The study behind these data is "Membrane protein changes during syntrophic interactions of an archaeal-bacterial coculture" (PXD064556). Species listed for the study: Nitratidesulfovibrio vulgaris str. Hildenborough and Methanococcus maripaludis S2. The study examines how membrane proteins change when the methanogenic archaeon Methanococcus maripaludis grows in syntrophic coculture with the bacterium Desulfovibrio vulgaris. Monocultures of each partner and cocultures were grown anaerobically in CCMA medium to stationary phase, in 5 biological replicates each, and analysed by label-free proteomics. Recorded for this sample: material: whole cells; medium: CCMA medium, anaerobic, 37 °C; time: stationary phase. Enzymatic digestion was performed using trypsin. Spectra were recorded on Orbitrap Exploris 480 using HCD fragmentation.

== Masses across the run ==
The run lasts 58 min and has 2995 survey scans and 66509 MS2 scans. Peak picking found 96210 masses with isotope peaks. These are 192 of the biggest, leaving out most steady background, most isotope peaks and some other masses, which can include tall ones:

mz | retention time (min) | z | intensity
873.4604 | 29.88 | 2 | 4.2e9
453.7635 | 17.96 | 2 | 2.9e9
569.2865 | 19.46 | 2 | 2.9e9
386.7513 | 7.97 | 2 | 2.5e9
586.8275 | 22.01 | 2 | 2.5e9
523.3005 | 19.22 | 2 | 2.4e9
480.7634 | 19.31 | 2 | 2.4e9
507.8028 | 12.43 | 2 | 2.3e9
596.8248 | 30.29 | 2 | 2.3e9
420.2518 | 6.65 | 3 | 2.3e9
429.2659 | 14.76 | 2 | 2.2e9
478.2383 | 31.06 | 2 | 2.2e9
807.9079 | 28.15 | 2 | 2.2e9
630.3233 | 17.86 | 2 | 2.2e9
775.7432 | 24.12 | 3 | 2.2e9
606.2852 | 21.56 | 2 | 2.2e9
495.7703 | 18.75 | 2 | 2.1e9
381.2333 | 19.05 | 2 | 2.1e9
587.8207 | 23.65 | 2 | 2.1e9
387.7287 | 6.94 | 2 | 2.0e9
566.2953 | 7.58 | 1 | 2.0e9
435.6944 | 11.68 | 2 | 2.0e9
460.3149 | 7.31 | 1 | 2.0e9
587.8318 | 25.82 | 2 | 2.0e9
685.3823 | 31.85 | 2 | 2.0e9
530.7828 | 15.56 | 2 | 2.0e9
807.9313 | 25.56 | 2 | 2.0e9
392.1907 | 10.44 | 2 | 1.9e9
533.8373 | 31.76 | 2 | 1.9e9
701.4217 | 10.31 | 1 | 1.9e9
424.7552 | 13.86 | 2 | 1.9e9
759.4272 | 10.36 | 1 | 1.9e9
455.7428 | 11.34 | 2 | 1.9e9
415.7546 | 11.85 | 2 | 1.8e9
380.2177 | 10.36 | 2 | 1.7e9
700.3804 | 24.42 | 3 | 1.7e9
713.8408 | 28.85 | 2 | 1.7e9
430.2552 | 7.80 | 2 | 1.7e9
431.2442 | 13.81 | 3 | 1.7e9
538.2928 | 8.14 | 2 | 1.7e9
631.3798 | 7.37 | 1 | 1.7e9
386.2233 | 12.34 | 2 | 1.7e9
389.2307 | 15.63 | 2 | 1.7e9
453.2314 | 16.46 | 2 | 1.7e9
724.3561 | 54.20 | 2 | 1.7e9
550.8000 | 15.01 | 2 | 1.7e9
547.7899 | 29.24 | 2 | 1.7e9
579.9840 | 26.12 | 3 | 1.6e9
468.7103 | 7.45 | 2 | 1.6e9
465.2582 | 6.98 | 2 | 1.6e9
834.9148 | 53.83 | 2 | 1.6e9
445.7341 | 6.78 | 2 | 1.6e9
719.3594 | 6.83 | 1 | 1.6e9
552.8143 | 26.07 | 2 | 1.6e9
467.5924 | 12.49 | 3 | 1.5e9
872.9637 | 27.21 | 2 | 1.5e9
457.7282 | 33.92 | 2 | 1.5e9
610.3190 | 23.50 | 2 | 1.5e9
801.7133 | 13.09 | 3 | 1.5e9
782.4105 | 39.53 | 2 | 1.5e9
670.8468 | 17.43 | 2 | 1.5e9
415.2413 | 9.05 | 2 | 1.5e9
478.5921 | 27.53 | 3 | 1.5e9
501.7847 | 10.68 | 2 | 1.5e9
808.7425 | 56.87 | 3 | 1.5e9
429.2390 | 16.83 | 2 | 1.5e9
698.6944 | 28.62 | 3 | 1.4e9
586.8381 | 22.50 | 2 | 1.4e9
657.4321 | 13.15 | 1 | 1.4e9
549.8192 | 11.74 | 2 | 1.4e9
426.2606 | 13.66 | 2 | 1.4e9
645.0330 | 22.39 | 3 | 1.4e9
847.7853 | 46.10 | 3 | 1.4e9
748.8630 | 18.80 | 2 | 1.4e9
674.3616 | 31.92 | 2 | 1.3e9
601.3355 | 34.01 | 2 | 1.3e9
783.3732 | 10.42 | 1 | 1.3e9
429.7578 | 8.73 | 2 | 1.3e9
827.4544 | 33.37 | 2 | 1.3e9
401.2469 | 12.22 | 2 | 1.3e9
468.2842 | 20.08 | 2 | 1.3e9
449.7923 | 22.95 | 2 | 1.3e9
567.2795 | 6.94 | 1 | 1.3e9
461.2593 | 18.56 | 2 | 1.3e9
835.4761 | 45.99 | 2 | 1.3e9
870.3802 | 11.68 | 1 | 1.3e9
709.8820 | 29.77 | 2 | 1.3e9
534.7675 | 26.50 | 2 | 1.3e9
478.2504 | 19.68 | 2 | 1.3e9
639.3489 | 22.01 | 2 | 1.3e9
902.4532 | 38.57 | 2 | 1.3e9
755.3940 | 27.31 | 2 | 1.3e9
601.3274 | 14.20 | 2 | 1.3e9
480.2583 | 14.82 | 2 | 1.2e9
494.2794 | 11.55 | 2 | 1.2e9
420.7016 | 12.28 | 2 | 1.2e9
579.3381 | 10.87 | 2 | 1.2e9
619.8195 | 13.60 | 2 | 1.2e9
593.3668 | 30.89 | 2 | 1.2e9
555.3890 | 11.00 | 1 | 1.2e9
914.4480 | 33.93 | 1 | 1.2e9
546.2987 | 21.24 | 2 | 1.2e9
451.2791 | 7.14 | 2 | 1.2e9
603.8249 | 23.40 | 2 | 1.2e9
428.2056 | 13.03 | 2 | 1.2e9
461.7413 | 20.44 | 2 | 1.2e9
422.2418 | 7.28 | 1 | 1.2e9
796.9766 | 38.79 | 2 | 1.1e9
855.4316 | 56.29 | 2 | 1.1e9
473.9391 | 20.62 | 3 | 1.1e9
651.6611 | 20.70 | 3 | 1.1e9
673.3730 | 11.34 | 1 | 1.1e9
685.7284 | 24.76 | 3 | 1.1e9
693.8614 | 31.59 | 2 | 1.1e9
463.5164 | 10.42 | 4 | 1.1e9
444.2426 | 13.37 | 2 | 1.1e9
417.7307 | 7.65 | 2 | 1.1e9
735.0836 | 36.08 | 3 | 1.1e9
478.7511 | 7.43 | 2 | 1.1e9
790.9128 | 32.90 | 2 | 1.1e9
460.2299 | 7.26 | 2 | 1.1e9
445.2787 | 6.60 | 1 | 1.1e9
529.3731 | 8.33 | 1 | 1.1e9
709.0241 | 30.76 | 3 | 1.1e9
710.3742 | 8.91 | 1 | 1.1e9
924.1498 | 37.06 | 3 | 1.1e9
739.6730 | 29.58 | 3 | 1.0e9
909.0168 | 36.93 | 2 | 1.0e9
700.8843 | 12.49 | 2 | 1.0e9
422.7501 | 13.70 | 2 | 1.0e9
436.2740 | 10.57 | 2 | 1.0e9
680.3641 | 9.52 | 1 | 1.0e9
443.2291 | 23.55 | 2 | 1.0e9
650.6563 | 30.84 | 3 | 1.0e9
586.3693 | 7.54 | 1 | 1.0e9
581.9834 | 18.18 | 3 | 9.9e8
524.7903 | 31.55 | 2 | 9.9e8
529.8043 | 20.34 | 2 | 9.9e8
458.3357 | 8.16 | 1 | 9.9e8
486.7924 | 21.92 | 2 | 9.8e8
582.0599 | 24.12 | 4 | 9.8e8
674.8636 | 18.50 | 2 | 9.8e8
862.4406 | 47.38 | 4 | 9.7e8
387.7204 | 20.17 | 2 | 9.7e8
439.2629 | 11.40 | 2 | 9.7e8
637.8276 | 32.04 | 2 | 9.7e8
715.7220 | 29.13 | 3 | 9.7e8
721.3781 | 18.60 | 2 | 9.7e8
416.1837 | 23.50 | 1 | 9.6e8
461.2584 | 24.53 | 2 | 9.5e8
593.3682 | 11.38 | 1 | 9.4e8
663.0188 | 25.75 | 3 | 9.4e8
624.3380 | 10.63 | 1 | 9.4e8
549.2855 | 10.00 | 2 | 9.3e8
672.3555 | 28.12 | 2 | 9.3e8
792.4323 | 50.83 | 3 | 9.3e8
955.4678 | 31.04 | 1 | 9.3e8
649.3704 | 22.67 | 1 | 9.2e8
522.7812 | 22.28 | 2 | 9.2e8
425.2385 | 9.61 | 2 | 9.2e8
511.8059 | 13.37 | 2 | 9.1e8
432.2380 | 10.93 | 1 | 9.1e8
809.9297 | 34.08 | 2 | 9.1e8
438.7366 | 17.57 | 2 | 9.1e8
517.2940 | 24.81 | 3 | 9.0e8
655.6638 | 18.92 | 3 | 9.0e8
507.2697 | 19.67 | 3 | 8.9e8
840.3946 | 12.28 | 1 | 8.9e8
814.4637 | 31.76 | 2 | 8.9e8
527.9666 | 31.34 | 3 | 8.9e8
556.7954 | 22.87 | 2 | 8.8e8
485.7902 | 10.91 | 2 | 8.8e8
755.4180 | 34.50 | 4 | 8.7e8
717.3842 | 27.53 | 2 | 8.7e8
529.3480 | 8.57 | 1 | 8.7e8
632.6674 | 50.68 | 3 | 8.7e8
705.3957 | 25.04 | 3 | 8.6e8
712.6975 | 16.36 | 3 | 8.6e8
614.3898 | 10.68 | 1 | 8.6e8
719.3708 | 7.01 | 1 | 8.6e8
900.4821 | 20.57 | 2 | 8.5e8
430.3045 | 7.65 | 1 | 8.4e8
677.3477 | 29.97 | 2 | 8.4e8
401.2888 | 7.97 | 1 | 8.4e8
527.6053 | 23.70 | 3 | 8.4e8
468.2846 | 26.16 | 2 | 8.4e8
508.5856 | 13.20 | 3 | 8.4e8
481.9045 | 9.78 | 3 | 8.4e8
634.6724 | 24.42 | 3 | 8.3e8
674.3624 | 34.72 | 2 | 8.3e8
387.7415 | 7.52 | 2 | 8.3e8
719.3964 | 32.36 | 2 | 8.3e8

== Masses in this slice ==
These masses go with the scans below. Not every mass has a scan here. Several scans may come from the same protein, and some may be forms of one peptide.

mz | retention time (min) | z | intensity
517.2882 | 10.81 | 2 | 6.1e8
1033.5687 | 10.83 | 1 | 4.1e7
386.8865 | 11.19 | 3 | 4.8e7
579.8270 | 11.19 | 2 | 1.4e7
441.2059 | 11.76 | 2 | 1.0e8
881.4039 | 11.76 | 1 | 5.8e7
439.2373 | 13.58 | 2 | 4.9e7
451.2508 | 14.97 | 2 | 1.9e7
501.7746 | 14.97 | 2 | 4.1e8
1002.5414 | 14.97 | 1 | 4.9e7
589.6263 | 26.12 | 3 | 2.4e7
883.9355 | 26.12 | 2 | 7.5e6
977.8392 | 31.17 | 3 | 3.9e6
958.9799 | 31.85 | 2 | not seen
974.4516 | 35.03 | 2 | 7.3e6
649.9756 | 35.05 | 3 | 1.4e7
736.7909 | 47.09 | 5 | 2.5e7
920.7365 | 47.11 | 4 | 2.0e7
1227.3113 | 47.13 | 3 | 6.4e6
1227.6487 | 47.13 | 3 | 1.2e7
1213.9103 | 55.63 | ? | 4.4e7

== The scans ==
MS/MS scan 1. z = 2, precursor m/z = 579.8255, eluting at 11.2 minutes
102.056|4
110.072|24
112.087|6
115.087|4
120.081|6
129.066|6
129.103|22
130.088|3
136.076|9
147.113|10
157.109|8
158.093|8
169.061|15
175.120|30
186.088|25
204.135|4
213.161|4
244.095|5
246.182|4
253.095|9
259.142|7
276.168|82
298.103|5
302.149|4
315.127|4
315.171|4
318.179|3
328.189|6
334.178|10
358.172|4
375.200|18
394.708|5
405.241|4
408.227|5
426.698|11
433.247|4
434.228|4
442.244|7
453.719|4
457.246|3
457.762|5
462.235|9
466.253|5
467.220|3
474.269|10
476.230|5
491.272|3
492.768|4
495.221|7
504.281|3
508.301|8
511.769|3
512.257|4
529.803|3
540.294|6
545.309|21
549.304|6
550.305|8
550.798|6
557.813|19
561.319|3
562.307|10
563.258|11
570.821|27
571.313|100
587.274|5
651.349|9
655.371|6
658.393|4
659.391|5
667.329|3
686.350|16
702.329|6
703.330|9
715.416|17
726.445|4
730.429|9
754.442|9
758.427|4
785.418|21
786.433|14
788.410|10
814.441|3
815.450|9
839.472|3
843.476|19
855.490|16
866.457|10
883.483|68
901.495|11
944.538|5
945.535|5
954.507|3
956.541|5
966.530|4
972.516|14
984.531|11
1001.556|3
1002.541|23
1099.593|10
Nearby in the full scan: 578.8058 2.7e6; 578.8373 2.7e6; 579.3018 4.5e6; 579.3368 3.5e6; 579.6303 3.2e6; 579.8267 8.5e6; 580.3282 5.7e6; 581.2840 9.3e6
Ion assignments: 175.120: y1; 276.168: y2; 504.281: y4; 651.349: y5; 788.410: y6; 394.708: y6^2+; 901.495: y7; 1002.541: y8; 508.301: b4; 655.371: b5; 328.189: b5^2+; 754.442: b6; 883.483: b7; 442.244: b7^2+; 984.531: b8; 492.768: b8^2+; 157.109: y1-H2O; 158.093: y1-NH3; 259.142: y2-NH3; 491.272: b4-NH3; 866.457: b7-NH3; 726.445: a6; 855.490: a7; 956.541: a8; 570.821: precursor-H2O^2+; 571.313: precursor-NH3^2+; 102.056: immonium E; 110.072: immonium H; 112.087: immonium R-NH3; 120.081: immonium F
Suggested sequence: RTIHFVETR, high, 99%
Protein: Rubredoxin-oxygen oxidoreductase (roO, Q726B7, Nitratidesulfovibrio vulgaris)

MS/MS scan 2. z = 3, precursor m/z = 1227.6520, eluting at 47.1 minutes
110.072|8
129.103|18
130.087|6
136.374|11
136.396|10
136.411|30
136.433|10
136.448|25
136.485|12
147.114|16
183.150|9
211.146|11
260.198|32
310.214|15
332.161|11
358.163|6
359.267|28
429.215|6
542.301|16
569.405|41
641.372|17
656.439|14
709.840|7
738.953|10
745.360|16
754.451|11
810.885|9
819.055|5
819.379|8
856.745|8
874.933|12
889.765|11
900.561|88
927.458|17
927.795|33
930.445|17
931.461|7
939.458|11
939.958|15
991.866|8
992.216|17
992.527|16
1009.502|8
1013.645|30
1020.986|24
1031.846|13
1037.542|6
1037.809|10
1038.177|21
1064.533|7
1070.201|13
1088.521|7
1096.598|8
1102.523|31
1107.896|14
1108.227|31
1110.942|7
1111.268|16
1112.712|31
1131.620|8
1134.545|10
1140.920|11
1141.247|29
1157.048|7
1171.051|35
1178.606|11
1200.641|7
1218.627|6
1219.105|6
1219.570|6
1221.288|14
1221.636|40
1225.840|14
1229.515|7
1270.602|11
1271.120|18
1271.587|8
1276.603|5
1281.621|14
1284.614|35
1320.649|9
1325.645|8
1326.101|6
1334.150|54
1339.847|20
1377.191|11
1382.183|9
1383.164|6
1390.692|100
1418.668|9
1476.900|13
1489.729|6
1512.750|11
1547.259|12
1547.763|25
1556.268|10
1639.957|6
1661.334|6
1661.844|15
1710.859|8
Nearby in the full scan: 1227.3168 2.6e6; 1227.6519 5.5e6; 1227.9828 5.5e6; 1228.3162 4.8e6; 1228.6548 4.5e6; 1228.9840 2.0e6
Ion assignments: 147.114: y1; 260.198: y2; 359.267: y3; 569.405: y5; 656.439: y6; 900.561: y8; 1013.645: y9; 1112.712: y10; 1339.847: y12; 1476.900: y13; 738.953: y13^2+; 1639.957: y14; 1131.620: y19^2+; 1110.942: y28^3+; 1134.545: b10; 1281.621: b11; 1418.668: b12; 709.840: b12^2+; 1489.729: b13; 745.360: b13^2+; 810.885: b14^2+; 874.933: b15^2+; 939.458: b16^2+; 1020.986: b17^2+; 1102.523: b18^2+; 1171.051: b19^2+; 1284.614: b21^2+; 1334.150: b22^2+; 1390.692: b23^2+; 1512.750: b25^2+; 1556.268: b26^2+; 1661.334: b28^2+; 1710.859: b29^2+; 129.103: y1-H2O; 130.087: y1-NH3; 930.445: b16-H2O^2+; 1219.570: b20-NH3^2+; 1325.645: b22-NH3^2+; 1382.183: b23-NH3^2+; 1547.259: b26-H2O^2+; 1547.763: b26-NH3^2+; 1221.288: precursor-H2O^3+; 1221.636: precursor-NH3^3+; 183.150: int LP-CO; 211.146: int LP; 310.214: int VLP; 332.161: int PFS; 358.163: int DEI; 429.215: int PFSP; 542.301: int PFSPI; 641.372: int PFSPIV; 110.072: immonium H; 939.958: b16^2+ M+1; 1111.268: y28^3+ M+1; 1661.844: b28^2+ M+1
Suggested sequence: YADEIDRSALFHAMKEYYHNIVLPFSPIVLK as its M+1 isotope, high, 99%
Protein: Rubredoxin-oxygen oxidoreductase (roO, Q726B7, Nitratidesulfovibrio vulgaris)

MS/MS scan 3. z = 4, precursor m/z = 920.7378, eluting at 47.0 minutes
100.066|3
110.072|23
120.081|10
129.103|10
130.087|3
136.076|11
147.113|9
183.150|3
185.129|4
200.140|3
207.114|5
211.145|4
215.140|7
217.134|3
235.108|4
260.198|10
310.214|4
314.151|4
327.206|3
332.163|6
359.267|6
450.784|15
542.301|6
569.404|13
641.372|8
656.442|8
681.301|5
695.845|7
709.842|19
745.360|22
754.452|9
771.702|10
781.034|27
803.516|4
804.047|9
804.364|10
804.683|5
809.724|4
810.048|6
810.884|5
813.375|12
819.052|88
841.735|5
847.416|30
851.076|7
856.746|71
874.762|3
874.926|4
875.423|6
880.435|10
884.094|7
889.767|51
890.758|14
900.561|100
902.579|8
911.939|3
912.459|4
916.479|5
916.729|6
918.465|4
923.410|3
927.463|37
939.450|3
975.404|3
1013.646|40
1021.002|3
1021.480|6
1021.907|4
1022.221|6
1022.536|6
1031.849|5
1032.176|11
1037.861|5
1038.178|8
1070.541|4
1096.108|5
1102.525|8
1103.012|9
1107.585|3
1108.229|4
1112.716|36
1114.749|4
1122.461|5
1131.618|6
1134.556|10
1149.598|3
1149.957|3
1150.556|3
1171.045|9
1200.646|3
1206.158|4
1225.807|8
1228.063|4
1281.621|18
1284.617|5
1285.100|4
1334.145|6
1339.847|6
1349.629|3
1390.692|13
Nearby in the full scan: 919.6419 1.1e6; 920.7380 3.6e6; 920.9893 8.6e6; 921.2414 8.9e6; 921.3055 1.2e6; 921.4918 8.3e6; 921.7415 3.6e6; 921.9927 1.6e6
Ion assignments: 147.113: y1; 260.198: y2; 359.267: y3; 569.404: y5; 656.442: y6; 803.516: y7; 900.561: y8; 450.784: y8^2+; 1013.646: y9; 1112.716: y10; 1225.807: y11; 1339.847: y12; 1096.108: y18^2+; 1131.618: y19^2+; 235.108: b2; 1021.480: b9; 1134.556: b10; 1281.621: b11; 709.842: b12^2+; 745.360: b13^2+; 810.884: b14^2+; 874.926: b15^2+; 939.450: b16^2+; 1021.002: b17^2+; 1102.525: b18^2+; 1171.045: b19^2+; 781.034: b19^3+; 1228.063: b20^2+; 819.052: b20^3+; 1284.617: b21^2+; 856.746: b21^3+; 1334.145: b22^2+; 889.767: b22^3+; 1390.692: b23^2+; 927.463: b23^3+; 1037.861: b26^3+; 129.103: y1-H2O; 130.087: y1-NH3; 207.114: a2; 916.479: precursor-NH3^4+; 183.150: int LP-CO; 185.129: int AL; 211.145: int LP; 310.214: int VLP; 314.151: int PFS-H2O; 327.206: int NIV; 332.163: int PFS; 542.301: int PFSPI; 641.372: int PFSPIV; 110.072: immonium H; 120.081: immonium F; 136.076: immonium Y; 875.423: b15^2+ M+1; 916.729: precursor-NH3^4+ M+1
Suggested sequence: YADEIDRSALFHAMKEYYHNIVLPFSPIVLK, high, 99%
Protein: Rubredoxin-oxygen oxidoreductase (roO, Q726B7, Nitratidesulfovibrio vulgaris)

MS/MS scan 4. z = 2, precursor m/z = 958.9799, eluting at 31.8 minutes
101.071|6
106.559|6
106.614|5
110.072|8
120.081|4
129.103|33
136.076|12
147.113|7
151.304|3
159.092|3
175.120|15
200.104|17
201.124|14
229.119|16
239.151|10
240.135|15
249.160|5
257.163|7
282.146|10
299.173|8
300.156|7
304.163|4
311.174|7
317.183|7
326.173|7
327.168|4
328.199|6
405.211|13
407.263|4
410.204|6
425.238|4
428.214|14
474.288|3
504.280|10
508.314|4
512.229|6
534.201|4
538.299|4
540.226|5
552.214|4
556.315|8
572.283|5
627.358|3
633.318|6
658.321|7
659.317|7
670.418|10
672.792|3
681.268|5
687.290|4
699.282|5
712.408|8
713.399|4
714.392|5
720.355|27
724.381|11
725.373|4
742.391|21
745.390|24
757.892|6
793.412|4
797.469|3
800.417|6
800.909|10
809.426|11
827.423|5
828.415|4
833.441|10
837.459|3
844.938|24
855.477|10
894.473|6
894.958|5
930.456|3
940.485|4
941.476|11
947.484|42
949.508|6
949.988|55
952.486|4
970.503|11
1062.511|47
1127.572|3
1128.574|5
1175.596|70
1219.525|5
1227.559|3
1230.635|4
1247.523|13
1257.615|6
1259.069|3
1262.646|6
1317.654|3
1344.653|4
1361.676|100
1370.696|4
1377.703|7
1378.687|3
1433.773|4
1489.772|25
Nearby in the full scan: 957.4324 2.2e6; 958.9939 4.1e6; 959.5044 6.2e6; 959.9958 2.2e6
Ion assignments: 147.113: y1; 474.288: y4; 670.418: y6; 1230.635: y11; 1377.703: y12; 757.892: y13^2+; 793.412: y14^2+; 540.226: b5; 687.290: b6; 1247.523: b11; 672.792: b12^2+; 129.103: y1-H2O; 512.229: a5; 1219.525: a11; 110.072: immonium H; 120.081: immonium F; 159.092: immonium W
Suggested sequence: AMEAHFDTTGWPVEVVK, fairly high, 90%
Protein: Rubredoxin-oxygen oxidoreductase (roO, Q726B7, Nitratidesulfovibrio vulgaris)
Probably mixed in: EVAQKWLDNISEVTER (2+, m/z 959.00): 175.120: y1; 229.119: b2; 300.156: b3; 304.163: y2; 405.211: y3; 428.214: b4; 504.280: y4; 556.315: b5; 720.355: y6; 742.391: b6; 833.441: y7; 855.477: b7; 947.484: y8; 970.503: b8; 1062.511: y9; 1175.596: y10; 1361.676: y11; 1489.772: y12

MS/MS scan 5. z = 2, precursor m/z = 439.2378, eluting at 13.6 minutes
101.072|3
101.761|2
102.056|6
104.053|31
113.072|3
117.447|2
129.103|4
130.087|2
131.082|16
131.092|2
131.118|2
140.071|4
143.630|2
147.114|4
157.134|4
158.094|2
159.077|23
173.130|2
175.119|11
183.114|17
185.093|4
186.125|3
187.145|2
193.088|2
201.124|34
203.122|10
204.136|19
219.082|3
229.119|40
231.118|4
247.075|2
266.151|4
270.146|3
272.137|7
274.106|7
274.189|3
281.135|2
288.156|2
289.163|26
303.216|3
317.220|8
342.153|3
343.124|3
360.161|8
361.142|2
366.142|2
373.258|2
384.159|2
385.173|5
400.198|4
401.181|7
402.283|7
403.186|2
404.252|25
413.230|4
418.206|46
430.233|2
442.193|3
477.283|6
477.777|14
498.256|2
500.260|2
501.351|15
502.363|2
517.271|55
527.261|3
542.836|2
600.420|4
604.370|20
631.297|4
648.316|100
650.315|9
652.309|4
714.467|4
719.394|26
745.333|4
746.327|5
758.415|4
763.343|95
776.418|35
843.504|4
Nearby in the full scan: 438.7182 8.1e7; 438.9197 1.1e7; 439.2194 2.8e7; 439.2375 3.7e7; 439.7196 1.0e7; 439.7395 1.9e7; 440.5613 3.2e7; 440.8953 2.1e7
Ion assignments: 147.114: y1; 204.136: y2; 317.220: y3; 404.252: y4; 604.370: y6; 719.394: y7; 776.418: y8; 159.077: b2; 274.106: b3; 361.142: b4; 129.103: y1-H2O; 130.087: y1-NH3; 186.125: y2-H2O; 758.415: y8-H2O; 343.124: b4-H2O; 131.082: a2; 430.233: precursor-H2O^2+; 270.146: int SIS-H2O; 288.156: int SIS; 403.186: int DSIS
Suggested sequence: TGDSISIGK, high, 99%
Protein: Rubredoxin-oxygen oxidoreductase (roO, Q726B7, Nitratidesulfovibrio vulgaris)
Probably mixed in: LDMVENR (2+, m/z 438.72): 175.119: y1; 229.119: b2; 289.163: y2; 360.161: b3; 418.206: y3; 648.316: y5; 763.343: y6

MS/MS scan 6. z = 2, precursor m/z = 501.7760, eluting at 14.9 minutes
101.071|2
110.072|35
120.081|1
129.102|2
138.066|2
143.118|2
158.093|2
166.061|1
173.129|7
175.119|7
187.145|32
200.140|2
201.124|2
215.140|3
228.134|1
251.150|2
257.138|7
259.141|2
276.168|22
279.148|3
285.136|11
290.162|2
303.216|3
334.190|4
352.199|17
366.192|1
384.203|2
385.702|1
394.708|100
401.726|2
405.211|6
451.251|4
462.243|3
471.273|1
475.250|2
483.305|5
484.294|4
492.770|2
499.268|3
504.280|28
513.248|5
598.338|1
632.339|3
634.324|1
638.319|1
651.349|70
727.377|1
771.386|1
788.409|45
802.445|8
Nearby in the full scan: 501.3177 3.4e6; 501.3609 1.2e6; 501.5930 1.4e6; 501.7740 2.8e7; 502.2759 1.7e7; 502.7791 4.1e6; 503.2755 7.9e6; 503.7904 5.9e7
Relative to scan 1, this peptide measures about 156.10 Da lighter. The peaks in common include scan 1's y1, y2, y4, y5, y6 and y6^2+. Moved by the same mass: that scan's b4 to 352.199 (b3 here), b5 to 499.268 (b4 here), b6 to 598.338 (b5 here), b7 to 727.377 (b6 here).
Ion assignments: 175.119: y1; 276.168: y2; 405.211: y3; 504.280: y4; 651.349: y5; 788.409: y6; 394.708: y6^2+; 451.251: y7^2+; 215.140: b2; 352.199: b3; 499.268: b4; 598.338: b5; 727.377: b6; 158.093: y1-NH3; 259.141: y2-NH3; 634.324: y5-NH3; 771.386: y6-NH3; 385.702: y6-H2O^2+; 334.190: b3-H2O; 187.145: a2; 471.273: a4; 492.770: precursor-H2O^2+; 251.150: int IH; 257.138: int HF-CO; 285.136: int HF; 384.203: int HFV; 513.248: int HFVE; 110.072: immonium H; 120.081: immonium F
Suggested sequence: TIHFVETR, high, 99%
Protein: Rubredoxin-oxygen oxidoreductase (roO, Q726B7, Nitratidesulfovibrio vulgaris)

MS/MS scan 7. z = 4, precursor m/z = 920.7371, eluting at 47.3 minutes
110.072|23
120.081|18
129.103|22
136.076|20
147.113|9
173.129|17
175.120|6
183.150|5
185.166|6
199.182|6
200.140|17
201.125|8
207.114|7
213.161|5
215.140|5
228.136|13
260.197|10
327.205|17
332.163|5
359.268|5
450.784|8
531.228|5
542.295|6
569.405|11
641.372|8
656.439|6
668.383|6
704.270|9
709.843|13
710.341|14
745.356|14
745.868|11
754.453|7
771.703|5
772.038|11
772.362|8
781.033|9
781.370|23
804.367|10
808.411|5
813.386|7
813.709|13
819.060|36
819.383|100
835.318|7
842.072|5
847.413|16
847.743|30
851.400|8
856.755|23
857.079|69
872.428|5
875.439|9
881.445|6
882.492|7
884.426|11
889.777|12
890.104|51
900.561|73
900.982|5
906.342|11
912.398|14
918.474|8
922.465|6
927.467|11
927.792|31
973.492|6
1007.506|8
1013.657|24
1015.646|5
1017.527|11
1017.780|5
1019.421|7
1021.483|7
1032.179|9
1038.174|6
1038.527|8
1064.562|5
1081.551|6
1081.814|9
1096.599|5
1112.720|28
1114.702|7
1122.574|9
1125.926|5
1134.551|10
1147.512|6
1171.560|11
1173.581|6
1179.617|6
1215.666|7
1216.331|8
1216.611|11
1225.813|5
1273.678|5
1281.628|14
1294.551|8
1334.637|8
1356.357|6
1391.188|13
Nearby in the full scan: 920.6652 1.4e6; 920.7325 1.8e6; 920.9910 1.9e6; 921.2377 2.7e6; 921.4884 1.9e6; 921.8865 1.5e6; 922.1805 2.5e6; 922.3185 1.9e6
Same precursor as scan 3 and at about the same time. Shared peaks include scan 3's y3, y5, y6, y8, y8^2+, y9, y10 and y11.
Ion assignments: 147.113: y1; 260.197: y2; 359.268: y3; 569.405: y5; 656.439: y6; 900.561: y8; 450.784: y8^2+; 1013.657: y9; 1112.720: y10; 1225.813: y11; 1273.678: y21^2+; 1021.483: b9; 1134.551: b10; 1281.628: b11; 709.843: b12^2+; 745.356: b13^2+; 781.033: b19^3+; 819.060: b20^3+; 856.755: b21^3+; 889.777: b22^3+; 927.467: b23^3+; 129.103: y1-H2O; 207.114: a2; 327.205: int NIV; 332.163: int PFS; 641.372: int PFSPIV; 110.072: immonium H; 120.081: immonium F; 136.076: immonium Y; 710.341: b12^2+ M+1; 781.370: b19^3+ M+1
Suggested sequence: YADEIDRSALFHAMKEYYHNIVLPFSPIVLK, fairly high, 90%
Protein: Rubredoxin-oxygen oxidoreductase (roO, Q726B7, Nitratidesulfovibrio vulgaris)

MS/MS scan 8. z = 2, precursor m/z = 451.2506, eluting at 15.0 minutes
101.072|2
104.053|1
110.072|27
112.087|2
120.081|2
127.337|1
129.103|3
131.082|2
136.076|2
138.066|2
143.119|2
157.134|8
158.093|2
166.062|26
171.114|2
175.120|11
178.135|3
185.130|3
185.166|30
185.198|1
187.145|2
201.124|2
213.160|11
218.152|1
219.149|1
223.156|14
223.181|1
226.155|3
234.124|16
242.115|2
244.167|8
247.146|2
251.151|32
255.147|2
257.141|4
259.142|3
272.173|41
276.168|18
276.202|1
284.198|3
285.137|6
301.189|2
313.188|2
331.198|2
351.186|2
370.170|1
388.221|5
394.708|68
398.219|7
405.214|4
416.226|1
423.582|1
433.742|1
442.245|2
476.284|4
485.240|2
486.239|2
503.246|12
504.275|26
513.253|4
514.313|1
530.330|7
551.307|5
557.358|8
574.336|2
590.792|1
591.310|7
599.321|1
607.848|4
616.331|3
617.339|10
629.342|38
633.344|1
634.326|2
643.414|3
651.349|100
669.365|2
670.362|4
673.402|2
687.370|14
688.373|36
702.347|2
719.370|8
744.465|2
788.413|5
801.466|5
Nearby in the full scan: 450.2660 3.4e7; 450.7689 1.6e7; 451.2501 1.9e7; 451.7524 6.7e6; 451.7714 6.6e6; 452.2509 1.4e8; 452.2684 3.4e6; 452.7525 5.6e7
Relative to scan 6, the neutral mass is about 101.05 Da lighter. The two peak together, so the shorter may have broken off the longer in the ion source. The peaks in common include that scan's y1, y2, y3, y4, y5, y6 and y6^2+. Moved by the same mass: that scan's b3 to 251.151 (b2 here), b4 to 398.219 (b3 here).
Ion assignments: 175.120: y1; 276.168: y2; 405.214: y3; 504.275: y4; 651.349: y5; 788.413: y6; 394.708: y6^2+; 251.151: b2; 398.219: b3; 158.093: y1-NH3; 259.142: y2-NH3; 633.344: y5-H2O; 634.326: y5-NH3; 223.156: a2; 442.245: precursor-H2O^2+; 219.149: int FV-CO; 247.146: int FV; 257.141: int HF-CO; 285.137: int HF; 110.072: immonium H; 112.087: immonium R-NH3; 120.081: immonium F
Suggested sequence: IHFVETR, high, 99%
Protein: Rubredoxin-oxygen oxidoreductase (roO, Q726B7, Nitratidesulfovibrio vulgaris)

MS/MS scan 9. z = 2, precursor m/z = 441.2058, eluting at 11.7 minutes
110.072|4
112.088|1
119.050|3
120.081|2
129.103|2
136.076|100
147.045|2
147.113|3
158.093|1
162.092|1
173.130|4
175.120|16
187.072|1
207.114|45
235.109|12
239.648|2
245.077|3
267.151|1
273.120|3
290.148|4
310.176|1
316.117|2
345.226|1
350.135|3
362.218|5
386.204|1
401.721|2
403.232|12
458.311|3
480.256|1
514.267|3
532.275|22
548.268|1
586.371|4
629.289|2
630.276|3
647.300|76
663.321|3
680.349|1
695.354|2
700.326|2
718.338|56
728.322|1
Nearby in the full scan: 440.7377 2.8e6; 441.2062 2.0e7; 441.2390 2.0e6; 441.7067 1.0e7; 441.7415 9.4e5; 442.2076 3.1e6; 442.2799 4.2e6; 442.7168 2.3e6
Ion assignments: 175.120: y1; 290.148: y2; 403.232: y3; 532.275: y4; 647.300: y5; 718.338: y6; 235.109: b2; 350.135: b3; 158.093: y1-NH3; 273.120: y2-NH3; 386.204: y3-NH3; 514.267: y4-H2O; 629.289: y5-H2O; 630.276: y5-NH3; 700.326: y6-H2O; 207.114: a2; 187.072: int AD; 245.077: int DE; 316.117: int ADE; 112.088: immonium R-NH3; 136.076: immonium Y
Suggested sequence: YADEIDR, high, 99%
Protein: Rubredoxin-oxygen oxidoreductase (roO, Q726B7, Nitratidesulfovibrio vulgaris)

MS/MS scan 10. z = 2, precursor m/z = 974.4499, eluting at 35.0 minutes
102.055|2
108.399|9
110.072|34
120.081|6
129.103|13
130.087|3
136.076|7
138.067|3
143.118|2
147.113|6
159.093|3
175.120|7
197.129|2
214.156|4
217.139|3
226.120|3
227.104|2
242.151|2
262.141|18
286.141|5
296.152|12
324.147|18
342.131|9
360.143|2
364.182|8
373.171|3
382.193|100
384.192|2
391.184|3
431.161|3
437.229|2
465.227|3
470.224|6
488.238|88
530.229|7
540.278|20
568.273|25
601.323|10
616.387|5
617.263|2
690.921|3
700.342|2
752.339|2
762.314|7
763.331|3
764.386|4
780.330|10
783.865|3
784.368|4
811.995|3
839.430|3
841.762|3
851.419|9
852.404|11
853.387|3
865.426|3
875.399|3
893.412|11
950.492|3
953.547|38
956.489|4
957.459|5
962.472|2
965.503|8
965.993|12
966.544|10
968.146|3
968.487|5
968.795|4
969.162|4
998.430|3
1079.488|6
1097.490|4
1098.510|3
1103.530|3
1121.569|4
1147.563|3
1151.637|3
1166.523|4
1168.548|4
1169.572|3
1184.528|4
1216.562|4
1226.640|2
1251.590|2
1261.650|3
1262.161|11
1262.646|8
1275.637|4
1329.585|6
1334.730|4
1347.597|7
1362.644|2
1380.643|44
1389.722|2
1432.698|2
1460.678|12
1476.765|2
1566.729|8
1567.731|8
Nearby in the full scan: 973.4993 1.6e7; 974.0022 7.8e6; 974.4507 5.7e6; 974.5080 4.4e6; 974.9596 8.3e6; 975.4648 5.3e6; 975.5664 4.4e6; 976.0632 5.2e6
Ion assignments: 147.113: y1; 262.141: y2; 391.184: y3; 488.238: y4; 601.323: y5; 764.386: y6; 851.419: y7; 950.492: y8; 1380.643: y12; 1566.729: y13; 783.865: y13^2+; 382.193: b3; 568.273: b4; 998.430: b8; 1097.490: b9; 1184.528: b10; 1347.597: b11; 1460.678: b12; 129.103: y1-H2O; 130.087: y1-NH3; 373.171: y3-H2O; 470.224: y4-H2O; 364.182: b3-H2O; 1079.488: b9-H2O; 1166.523: b10-H2O; 1329.585: b11-H2O; 217.139: a2; 540.278: a4; 227.104: int PE; 296.152: int HW-CO; 324.147: int HW; 342.131: int PED; 431.161: int PDSM; 437.229: int LHW; 530.229: int PDSMV; 617.263: int PDSMVS; 102.055: immonium E; 110.072: immonium H; 136.076: immonium Y; 159.093: immonium W; 784.368: y13^2+ M+1; 1567.731: y13 M+1
Suggested sequence: MLHWPDSMVSYIPEDK, fairly high, 90%
Protein: Rubredoxin-oxygen oxidoreductase (roO, Q726B7, Nitratidesulfovibrio vulgaris)

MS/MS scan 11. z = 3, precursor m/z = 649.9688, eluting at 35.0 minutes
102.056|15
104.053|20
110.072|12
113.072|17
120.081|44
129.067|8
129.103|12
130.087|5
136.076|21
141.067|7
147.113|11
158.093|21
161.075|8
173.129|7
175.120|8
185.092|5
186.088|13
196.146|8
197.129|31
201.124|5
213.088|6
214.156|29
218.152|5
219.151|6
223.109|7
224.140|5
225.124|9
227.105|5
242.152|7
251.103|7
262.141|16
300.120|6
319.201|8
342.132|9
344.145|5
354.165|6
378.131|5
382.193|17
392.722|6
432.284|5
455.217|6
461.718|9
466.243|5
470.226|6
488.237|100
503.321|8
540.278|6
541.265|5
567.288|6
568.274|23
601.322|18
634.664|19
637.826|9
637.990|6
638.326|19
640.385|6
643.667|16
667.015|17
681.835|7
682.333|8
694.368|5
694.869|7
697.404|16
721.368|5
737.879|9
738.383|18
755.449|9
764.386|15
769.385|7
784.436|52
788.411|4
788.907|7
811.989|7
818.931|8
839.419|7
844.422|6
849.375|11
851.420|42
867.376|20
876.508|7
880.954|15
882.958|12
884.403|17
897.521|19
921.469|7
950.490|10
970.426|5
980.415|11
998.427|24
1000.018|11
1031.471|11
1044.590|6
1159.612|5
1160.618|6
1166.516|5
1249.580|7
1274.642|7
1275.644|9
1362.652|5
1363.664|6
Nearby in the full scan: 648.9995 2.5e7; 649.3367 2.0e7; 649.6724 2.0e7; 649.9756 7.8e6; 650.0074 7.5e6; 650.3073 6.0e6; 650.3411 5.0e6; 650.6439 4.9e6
The same neutral mass as scan 10, at another charge and at about the same time. Shared peaks include that scan's b8, y1, y2, y4, y5, y6, y7 and y8.
Ion assignments: 147.113: y1; 262.141: y2; 488.237: y4; 601.322: y5; 764.386: y6; 851.420: y7; 950.490: y8; 541.265: y9^2+; 382.193: b3; 568.274: b4; 998.427: b8; 129.103: y1-H2O; 130.087: y1-NH3; 470.226: y4-H2O; 849.375: b7-H2O; 980.415: b8-H2O; 1166.516: b10-H2O; 540.278: a4; 970.426: a8; 300.120: int PDS; 342.132: int PED; 455.217: int IPED; 102.056: immonium E; 104.053: immonium M; 110.072: immonium H; 136.076: immonium Y
Suggested sequence: MLHWPDSMVSYIPEDK, fairly high, 90%
Protein: Rubredoxin-oxygen oxidoreductase (roO, Q726B7, Nitratidesulfovibrio vulgaris)
Probably mixed in: QIETSLDDFISGHALTAK (3+, m/z 649.34): 218.152: y2; 242.152: b2; 319.201: y3; 432.284: y4; 503.321: y5; 640.385: y6; 697.404: y7; 784.436: y8; 897.521: y9; 1044.590: y10; 1159.612: y11; 1274.642: y12

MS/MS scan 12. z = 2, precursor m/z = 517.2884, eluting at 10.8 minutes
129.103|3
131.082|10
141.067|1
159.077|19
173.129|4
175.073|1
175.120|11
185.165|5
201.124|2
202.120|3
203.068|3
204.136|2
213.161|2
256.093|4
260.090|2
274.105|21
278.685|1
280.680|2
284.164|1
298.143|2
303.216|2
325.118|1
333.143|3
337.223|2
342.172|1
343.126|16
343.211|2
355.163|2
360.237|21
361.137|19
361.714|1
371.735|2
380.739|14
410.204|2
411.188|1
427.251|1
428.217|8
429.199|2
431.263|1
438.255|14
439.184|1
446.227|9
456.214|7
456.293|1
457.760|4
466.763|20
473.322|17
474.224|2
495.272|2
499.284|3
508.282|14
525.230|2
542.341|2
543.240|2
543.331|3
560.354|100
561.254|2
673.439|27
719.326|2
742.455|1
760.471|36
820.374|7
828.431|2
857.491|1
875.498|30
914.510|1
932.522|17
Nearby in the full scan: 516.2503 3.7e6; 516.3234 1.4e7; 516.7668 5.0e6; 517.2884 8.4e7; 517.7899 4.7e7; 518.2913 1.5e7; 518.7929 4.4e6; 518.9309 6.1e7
Compared with scan 5, the neutral mass is about 156.10 Da heavier. Shared peaks include scan 5's b2, b3 and b4. Moved by the same mass: that scan's y1 to 303.216 (y2 here), y2 to 360.237 (y3 here), y3 to 473.322 (y4 here), y4 to 560.354 (y5 here), y6 to 760.471 (y7 here).
Ion assignments: 175.120: y1; 303.216: y2; 360.237: y3; 473.322: y4; 560.354: y5; 280.680: y5^2+; 673.439: y6; 337.223: y6^2+; 760.471: y7; 380.739: y7^2+; 875.498: y8; 438.255: y8^2+; 932.522: y9; 466.763: y9^2+; 159.077: b2; 274.105: b3; 361.137: b4; 474.224: b5; 561.254: b6; 343.211: y3-NH3; 456.293: y4-NH3; 542.341: y5-H2O; 543.331: y5-NH3; 742.455: y7-H2O; 371.735: y7-H2O^2+; 857.491: y8-H2O; 914.510: y9-H2O; 457.760: y9-H2O^2+; 141.067: b2-H2O; 256.093: b3-H2O; 343.126: b4-H2O; 456.214: b5-H2O; 543.240: b6-H2O; 131.082: a2; 333.143: a4; 446.227: a5; 508.282: precursor-H2O^2+; 173.129: int SI-CO; 175.073: int DS-CO; 201.124: int SI; 203.068: int DS; 260.090: int GDS
Suggested sequence: TGDSISIGKR, high, 99%
Protein: Rubredoxin-oxygen oxidoreductase (roO, Q726B7, Nitratidesulfovibrio vulgaris)

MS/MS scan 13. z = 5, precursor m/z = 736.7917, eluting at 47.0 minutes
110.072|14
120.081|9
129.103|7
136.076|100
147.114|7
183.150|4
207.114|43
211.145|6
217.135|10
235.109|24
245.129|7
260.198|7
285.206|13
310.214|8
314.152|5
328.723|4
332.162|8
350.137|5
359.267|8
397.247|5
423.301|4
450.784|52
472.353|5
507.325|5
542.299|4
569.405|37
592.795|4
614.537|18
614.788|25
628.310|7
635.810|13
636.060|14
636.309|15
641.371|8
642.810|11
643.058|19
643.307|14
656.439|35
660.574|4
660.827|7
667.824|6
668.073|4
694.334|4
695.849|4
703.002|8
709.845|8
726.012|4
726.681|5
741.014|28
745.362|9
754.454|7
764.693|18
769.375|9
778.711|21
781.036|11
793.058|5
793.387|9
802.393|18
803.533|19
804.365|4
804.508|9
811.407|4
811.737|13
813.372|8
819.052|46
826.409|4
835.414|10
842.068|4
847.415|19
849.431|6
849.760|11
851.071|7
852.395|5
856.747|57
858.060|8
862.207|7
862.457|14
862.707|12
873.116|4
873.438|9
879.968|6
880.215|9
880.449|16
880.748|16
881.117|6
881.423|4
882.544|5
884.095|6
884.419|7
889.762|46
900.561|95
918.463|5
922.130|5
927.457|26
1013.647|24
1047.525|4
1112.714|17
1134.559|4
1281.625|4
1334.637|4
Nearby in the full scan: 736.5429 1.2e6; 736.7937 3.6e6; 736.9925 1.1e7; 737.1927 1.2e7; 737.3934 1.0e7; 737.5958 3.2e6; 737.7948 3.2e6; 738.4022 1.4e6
Same neutral mass as scan 3, in a different charge state and at about the same time. The peaks in common include scan 3's y2, y3, y5, y6, y8, y8^2+, y9 and y10.
Ion assignments: 147.114: y1; 260.198: y2; 359.267: y3; 472.353: y4; 569.405: y5; 285.206: y5^2+; 656.439: y6; 328.723: y6^2+; 900.561: y8; 450.784: y8^2+; 1013.647: y9; 507.325: y9^2+; 1112.714: y10; 235.109: b2; 350.137: b3; 1134.559: b10; 1281.625: b11; 709.845: b12^2+; 745.362: b13^2+; 781.036: b19^3+; 819.052: b20^3+; 856.747: b21^3+; 889.762: b22^3+; 927.457: b23^3+; 129.103: y1-H2O; 882.544: y8-H2O; 207.114: a2; 183.150: int LP-CO; 211.145: int LP; 217.135: int PF-CO; 245.129: int PF; 310.214: int VLP; 314.152: int PFS-H2O; 332.162: int PFS; 397.247: int SPIV; 423.301: int IVLP; 542.299: int PFSPI; 641.371: int PFSPIV; 110.072: immonium H; 120.081: immonium F; 136.076: immonium Y
Suggested sequence: YADEIDRSALFHAMKEYYHNIVLPFSPIVLK, high, 99%
Protein: Rubredoxin-oxygen oxidoreductase (roO, Q726B7, Nitratidesulfovibrio vulgaris)

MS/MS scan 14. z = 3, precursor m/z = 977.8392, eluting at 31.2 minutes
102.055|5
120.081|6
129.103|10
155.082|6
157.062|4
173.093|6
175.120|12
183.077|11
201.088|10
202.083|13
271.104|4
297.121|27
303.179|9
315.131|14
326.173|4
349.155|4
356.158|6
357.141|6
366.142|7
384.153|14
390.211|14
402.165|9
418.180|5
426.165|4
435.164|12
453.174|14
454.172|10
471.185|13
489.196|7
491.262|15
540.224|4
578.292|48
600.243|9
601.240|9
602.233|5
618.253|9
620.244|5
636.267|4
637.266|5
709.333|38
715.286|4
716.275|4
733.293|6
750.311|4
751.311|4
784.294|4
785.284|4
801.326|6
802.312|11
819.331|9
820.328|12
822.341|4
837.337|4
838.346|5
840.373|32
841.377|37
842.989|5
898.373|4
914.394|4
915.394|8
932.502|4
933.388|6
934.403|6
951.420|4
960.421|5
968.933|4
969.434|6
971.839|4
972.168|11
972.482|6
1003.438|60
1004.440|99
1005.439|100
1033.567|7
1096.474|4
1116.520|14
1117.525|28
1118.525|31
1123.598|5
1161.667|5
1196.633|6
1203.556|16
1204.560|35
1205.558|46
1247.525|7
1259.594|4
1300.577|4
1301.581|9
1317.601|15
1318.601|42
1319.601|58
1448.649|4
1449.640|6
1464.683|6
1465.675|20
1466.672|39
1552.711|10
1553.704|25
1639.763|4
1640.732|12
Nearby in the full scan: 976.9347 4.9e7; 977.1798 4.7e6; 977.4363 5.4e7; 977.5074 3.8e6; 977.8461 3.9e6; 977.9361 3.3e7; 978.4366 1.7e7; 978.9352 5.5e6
Compared with scan 4, the neutral mass is about 1014.55 Da heavier. The peaks in common include scan 4's b5 and b11. Moved by the same mass: scan 4's y1 to 1161.667 (y11 here).
Ion assignments: 175.120: y1; 932.502: y9; 1033.567: y10; 1161.667: y11; 842.989: y16^2+; 1196.633: y22^2+; 540.224: b5; 802.312: b7; 1247.525: b11; 971.839: precursor-H2O^3+; 972.168: precursor-NH3^3+; 102.055: immonium E; 120.081: immonium F
Suggested sequence: AMEAHFDTTGWPVEVVKTGDSISIGKR, fairly high, 90%
Protein: Rubredoxin-oxygen oxidoreductase (roO, Q726B7, Nitratidesulfovibrio vulgaris)
Probably mixed in: EANSSFNSIYMMSTSGAR (2+, m/z 976.93): 201.088: b2; 303.179: y3; 315.131: b3; 390.211: y4; 402.165: b4; 489.196: b5; 491.262: y5; 578.292: y6; 636.267: b6; 709.333: y7; 750.311: b7; 837.337: b8; 840.373: y8; 1003.438: y9; 1116.520: y10; 1203.556: y11; 1317.601: y12

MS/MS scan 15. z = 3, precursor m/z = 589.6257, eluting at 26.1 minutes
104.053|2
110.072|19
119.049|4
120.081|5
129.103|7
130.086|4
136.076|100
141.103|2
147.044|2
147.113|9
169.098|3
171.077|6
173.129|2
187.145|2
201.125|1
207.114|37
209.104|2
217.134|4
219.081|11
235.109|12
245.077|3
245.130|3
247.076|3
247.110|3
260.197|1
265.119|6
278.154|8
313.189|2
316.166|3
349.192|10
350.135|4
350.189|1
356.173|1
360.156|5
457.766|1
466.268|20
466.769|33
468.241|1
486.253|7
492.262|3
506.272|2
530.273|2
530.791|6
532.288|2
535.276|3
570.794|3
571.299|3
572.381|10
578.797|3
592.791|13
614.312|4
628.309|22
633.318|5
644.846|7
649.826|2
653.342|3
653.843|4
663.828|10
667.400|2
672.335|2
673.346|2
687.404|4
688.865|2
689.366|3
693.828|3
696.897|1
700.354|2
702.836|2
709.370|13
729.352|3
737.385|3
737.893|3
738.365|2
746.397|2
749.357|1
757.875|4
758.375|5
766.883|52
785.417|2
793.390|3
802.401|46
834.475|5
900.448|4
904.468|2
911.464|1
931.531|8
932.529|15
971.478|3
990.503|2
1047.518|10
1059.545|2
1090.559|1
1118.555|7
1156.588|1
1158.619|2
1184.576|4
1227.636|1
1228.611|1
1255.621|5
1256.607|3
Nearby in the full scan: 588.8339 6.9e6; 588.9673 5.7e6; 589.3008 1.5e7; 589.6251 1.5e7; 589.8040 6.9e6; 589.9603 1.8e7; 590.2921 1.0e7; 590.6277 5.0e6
Relative to scan 13, the neutral mass is about 1913.07 Da lighter. Shared peaks include that scan's b2, b3 and y1.
Ion assignments: 147.113: y1; 278.154: y2; 349.192: y3; 486.253: y4; 633.318: y5; 746.397: y6; 904.468: y8; 530.791: y9^2+; 644.846: y11^2+; 709.370: y12^2+; 766.883: y13^2+; 802.401: y14^2+; 235.109: b2; 350.135: b3; 129.103: y1-H2O; 130.086: y1-NH3; 468.241: y4-H2O; 757.875: y13-H2O^2+; 758.375: y13-NH3^2+; 793.390: y14-H2O^2+; 207.114: a2; 209.104: int HA; 245.077: int DE; 356.173: int FHA; 104.053: immonium M; 110.072: immonium H; 120.081: immonium F; 136.076: immonium Y
Suggested sequence: YADEIDRSALFHAMK, high, 99%
Protein: Rubredoxin-oxygen oxidoreductase (roO, Q726B7, Nitratidesulfovibrio vulgaris)

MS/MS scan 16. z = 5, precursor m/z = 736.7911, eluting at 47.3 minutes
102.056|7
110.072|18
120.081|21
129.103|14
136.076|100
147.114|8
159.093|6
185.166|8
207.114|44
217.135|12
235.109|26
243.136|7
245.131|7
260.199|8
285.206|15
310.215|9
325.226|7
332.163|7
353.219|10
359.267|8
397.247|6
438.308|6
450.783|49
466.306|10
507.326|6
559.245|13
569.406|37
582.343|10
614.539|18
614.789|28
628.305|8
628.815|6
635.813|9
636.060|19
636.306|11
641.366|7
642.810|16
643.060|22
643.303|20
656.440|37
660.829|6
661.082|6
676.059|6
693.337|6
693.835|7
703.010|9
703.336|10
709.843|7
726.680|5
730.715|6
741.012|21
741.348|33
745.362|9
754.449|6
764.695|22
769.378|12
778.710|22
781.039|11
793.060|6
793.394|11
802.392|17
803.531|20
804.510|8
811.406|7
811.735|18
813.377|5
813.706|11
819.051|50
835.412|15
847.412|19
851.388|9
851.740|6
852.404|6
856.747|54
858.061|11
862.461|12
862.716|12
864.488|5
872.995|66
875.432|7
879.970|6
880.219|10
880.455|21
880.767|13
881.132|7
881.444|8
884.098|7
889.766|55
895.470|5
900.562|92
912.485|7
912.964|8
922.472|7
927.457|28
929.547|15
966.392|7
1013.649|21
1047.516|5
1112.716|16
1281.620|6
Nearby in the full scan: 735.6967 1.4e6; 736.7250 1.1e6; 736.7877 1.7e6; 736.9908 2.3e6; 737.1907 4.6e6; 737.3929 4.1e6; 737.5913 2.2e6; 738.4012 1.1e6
The same neutral mass as scan 7, in a different charge state and at about the same time. Recurring here: scan 7's y2, y3, y5, y6, y8, y8^2+, y9 and y10.
Ion assignments: 147.114: y1; 260.199: y2; 359.267: y3; 569.406: y5; 285.206: y5^2+; 656.440: y6; 900.562: y8; 450.783: y8^2+; 1013.649: y9; 507.326: y9^2+; 1112.716: y10; 235.109: b2; 1281.620: b11; 709.843: b12^2+; 745.362: b13^2+; 781.039: b19^3+; 819.051: b20^3+; 856.747: b21^3+; 889.766: b22^3+; 927.457: b23^3+; 129.103: y1-H2O; 207.114: a2; 217.135: int PF-CO; 243.136: int EI; 245.131: int PF; 310.215: int VLP; 332.163: int PFS; 397.247: int SPIV; 641.366: int PFSPIV; 102.056: immonium E; 110.072: immonium H; 120.081: immonium F; 136.076: immonium Y
Suggested sequence: YADEIDRSALFHAMKEYYHNIVLPFSPIVLK, fairly high, 90%
Protein: Rubredoxin-oxygen oxidoreductase (roO, Q726B7, Nitratidesulfovibrio vulgaris)

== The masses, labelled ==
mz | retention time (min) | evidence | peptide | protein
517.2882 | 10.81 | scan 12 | TGDSISIGKR | roO
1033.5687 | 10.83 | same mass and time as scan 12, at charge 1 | TGDSISIGKR | roO
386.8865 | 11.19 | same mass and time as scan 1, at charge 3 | RTIHFVETR | roO
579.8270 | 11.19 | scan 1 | RTIHFVETR | roO
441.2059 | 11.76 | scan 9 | YADEIDR | roO
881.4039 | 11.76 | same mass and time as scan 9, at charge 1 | YADEIDR | roO
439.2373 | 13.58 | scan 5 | TGDSISIGK | roO
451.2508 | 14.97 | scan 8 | IHFVETR | roO
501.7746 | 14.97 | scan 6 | TIHFVETR | roO
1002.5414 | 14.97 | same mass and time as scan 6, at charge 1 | TIHFVETR | roO
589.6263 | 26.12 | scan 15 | YADEIDRSALFHAMK | roO
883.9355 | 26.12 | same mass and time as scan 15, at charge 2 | YADEIDRSALFHAMK | roO
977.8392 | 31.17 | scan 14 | AMEAHFDTTGWPVEVVKTGDSISIGKR | roO
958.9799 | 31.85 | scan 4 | AMEAHFDTTGWPVEVVK | roO
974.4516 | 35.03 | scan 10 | MLHWPDSMVSYIPEDK | roO
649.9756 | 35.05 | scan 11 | MLHWPDSMVSYIPEDK | roO
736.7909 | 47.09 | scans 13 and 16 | YADEIDRSALFHAMKEYYHNIVLPFSPIVLK | roO
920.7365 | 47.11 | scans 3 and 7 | YADEIDRSALFHAMKEYYHNIVLPFSPIVLK | roO
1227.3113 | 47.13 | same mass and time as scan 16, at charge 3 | YADEIDRSALFHAMKEYYHNIVLPFSPIVLK | roO
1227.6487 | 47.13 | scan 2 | YADEIDRSALFHAMKEYYHNIVLPFSPIVLK as its M+1 isotope | roO
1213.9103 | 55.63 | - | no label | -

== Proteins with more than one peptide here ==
- Scans 1, 2, 3, 4, 5, 6, 7, 8, 9, 10, 11, 12, 13, 14, 15 and 16: 11 peptides of Rubredoxin-oxygen oxidoreductase (roO, Q726B7, Nitratidesulfovibrio vulgaris). These scans cover residues 109-159 and 177-207 of its 402 residues.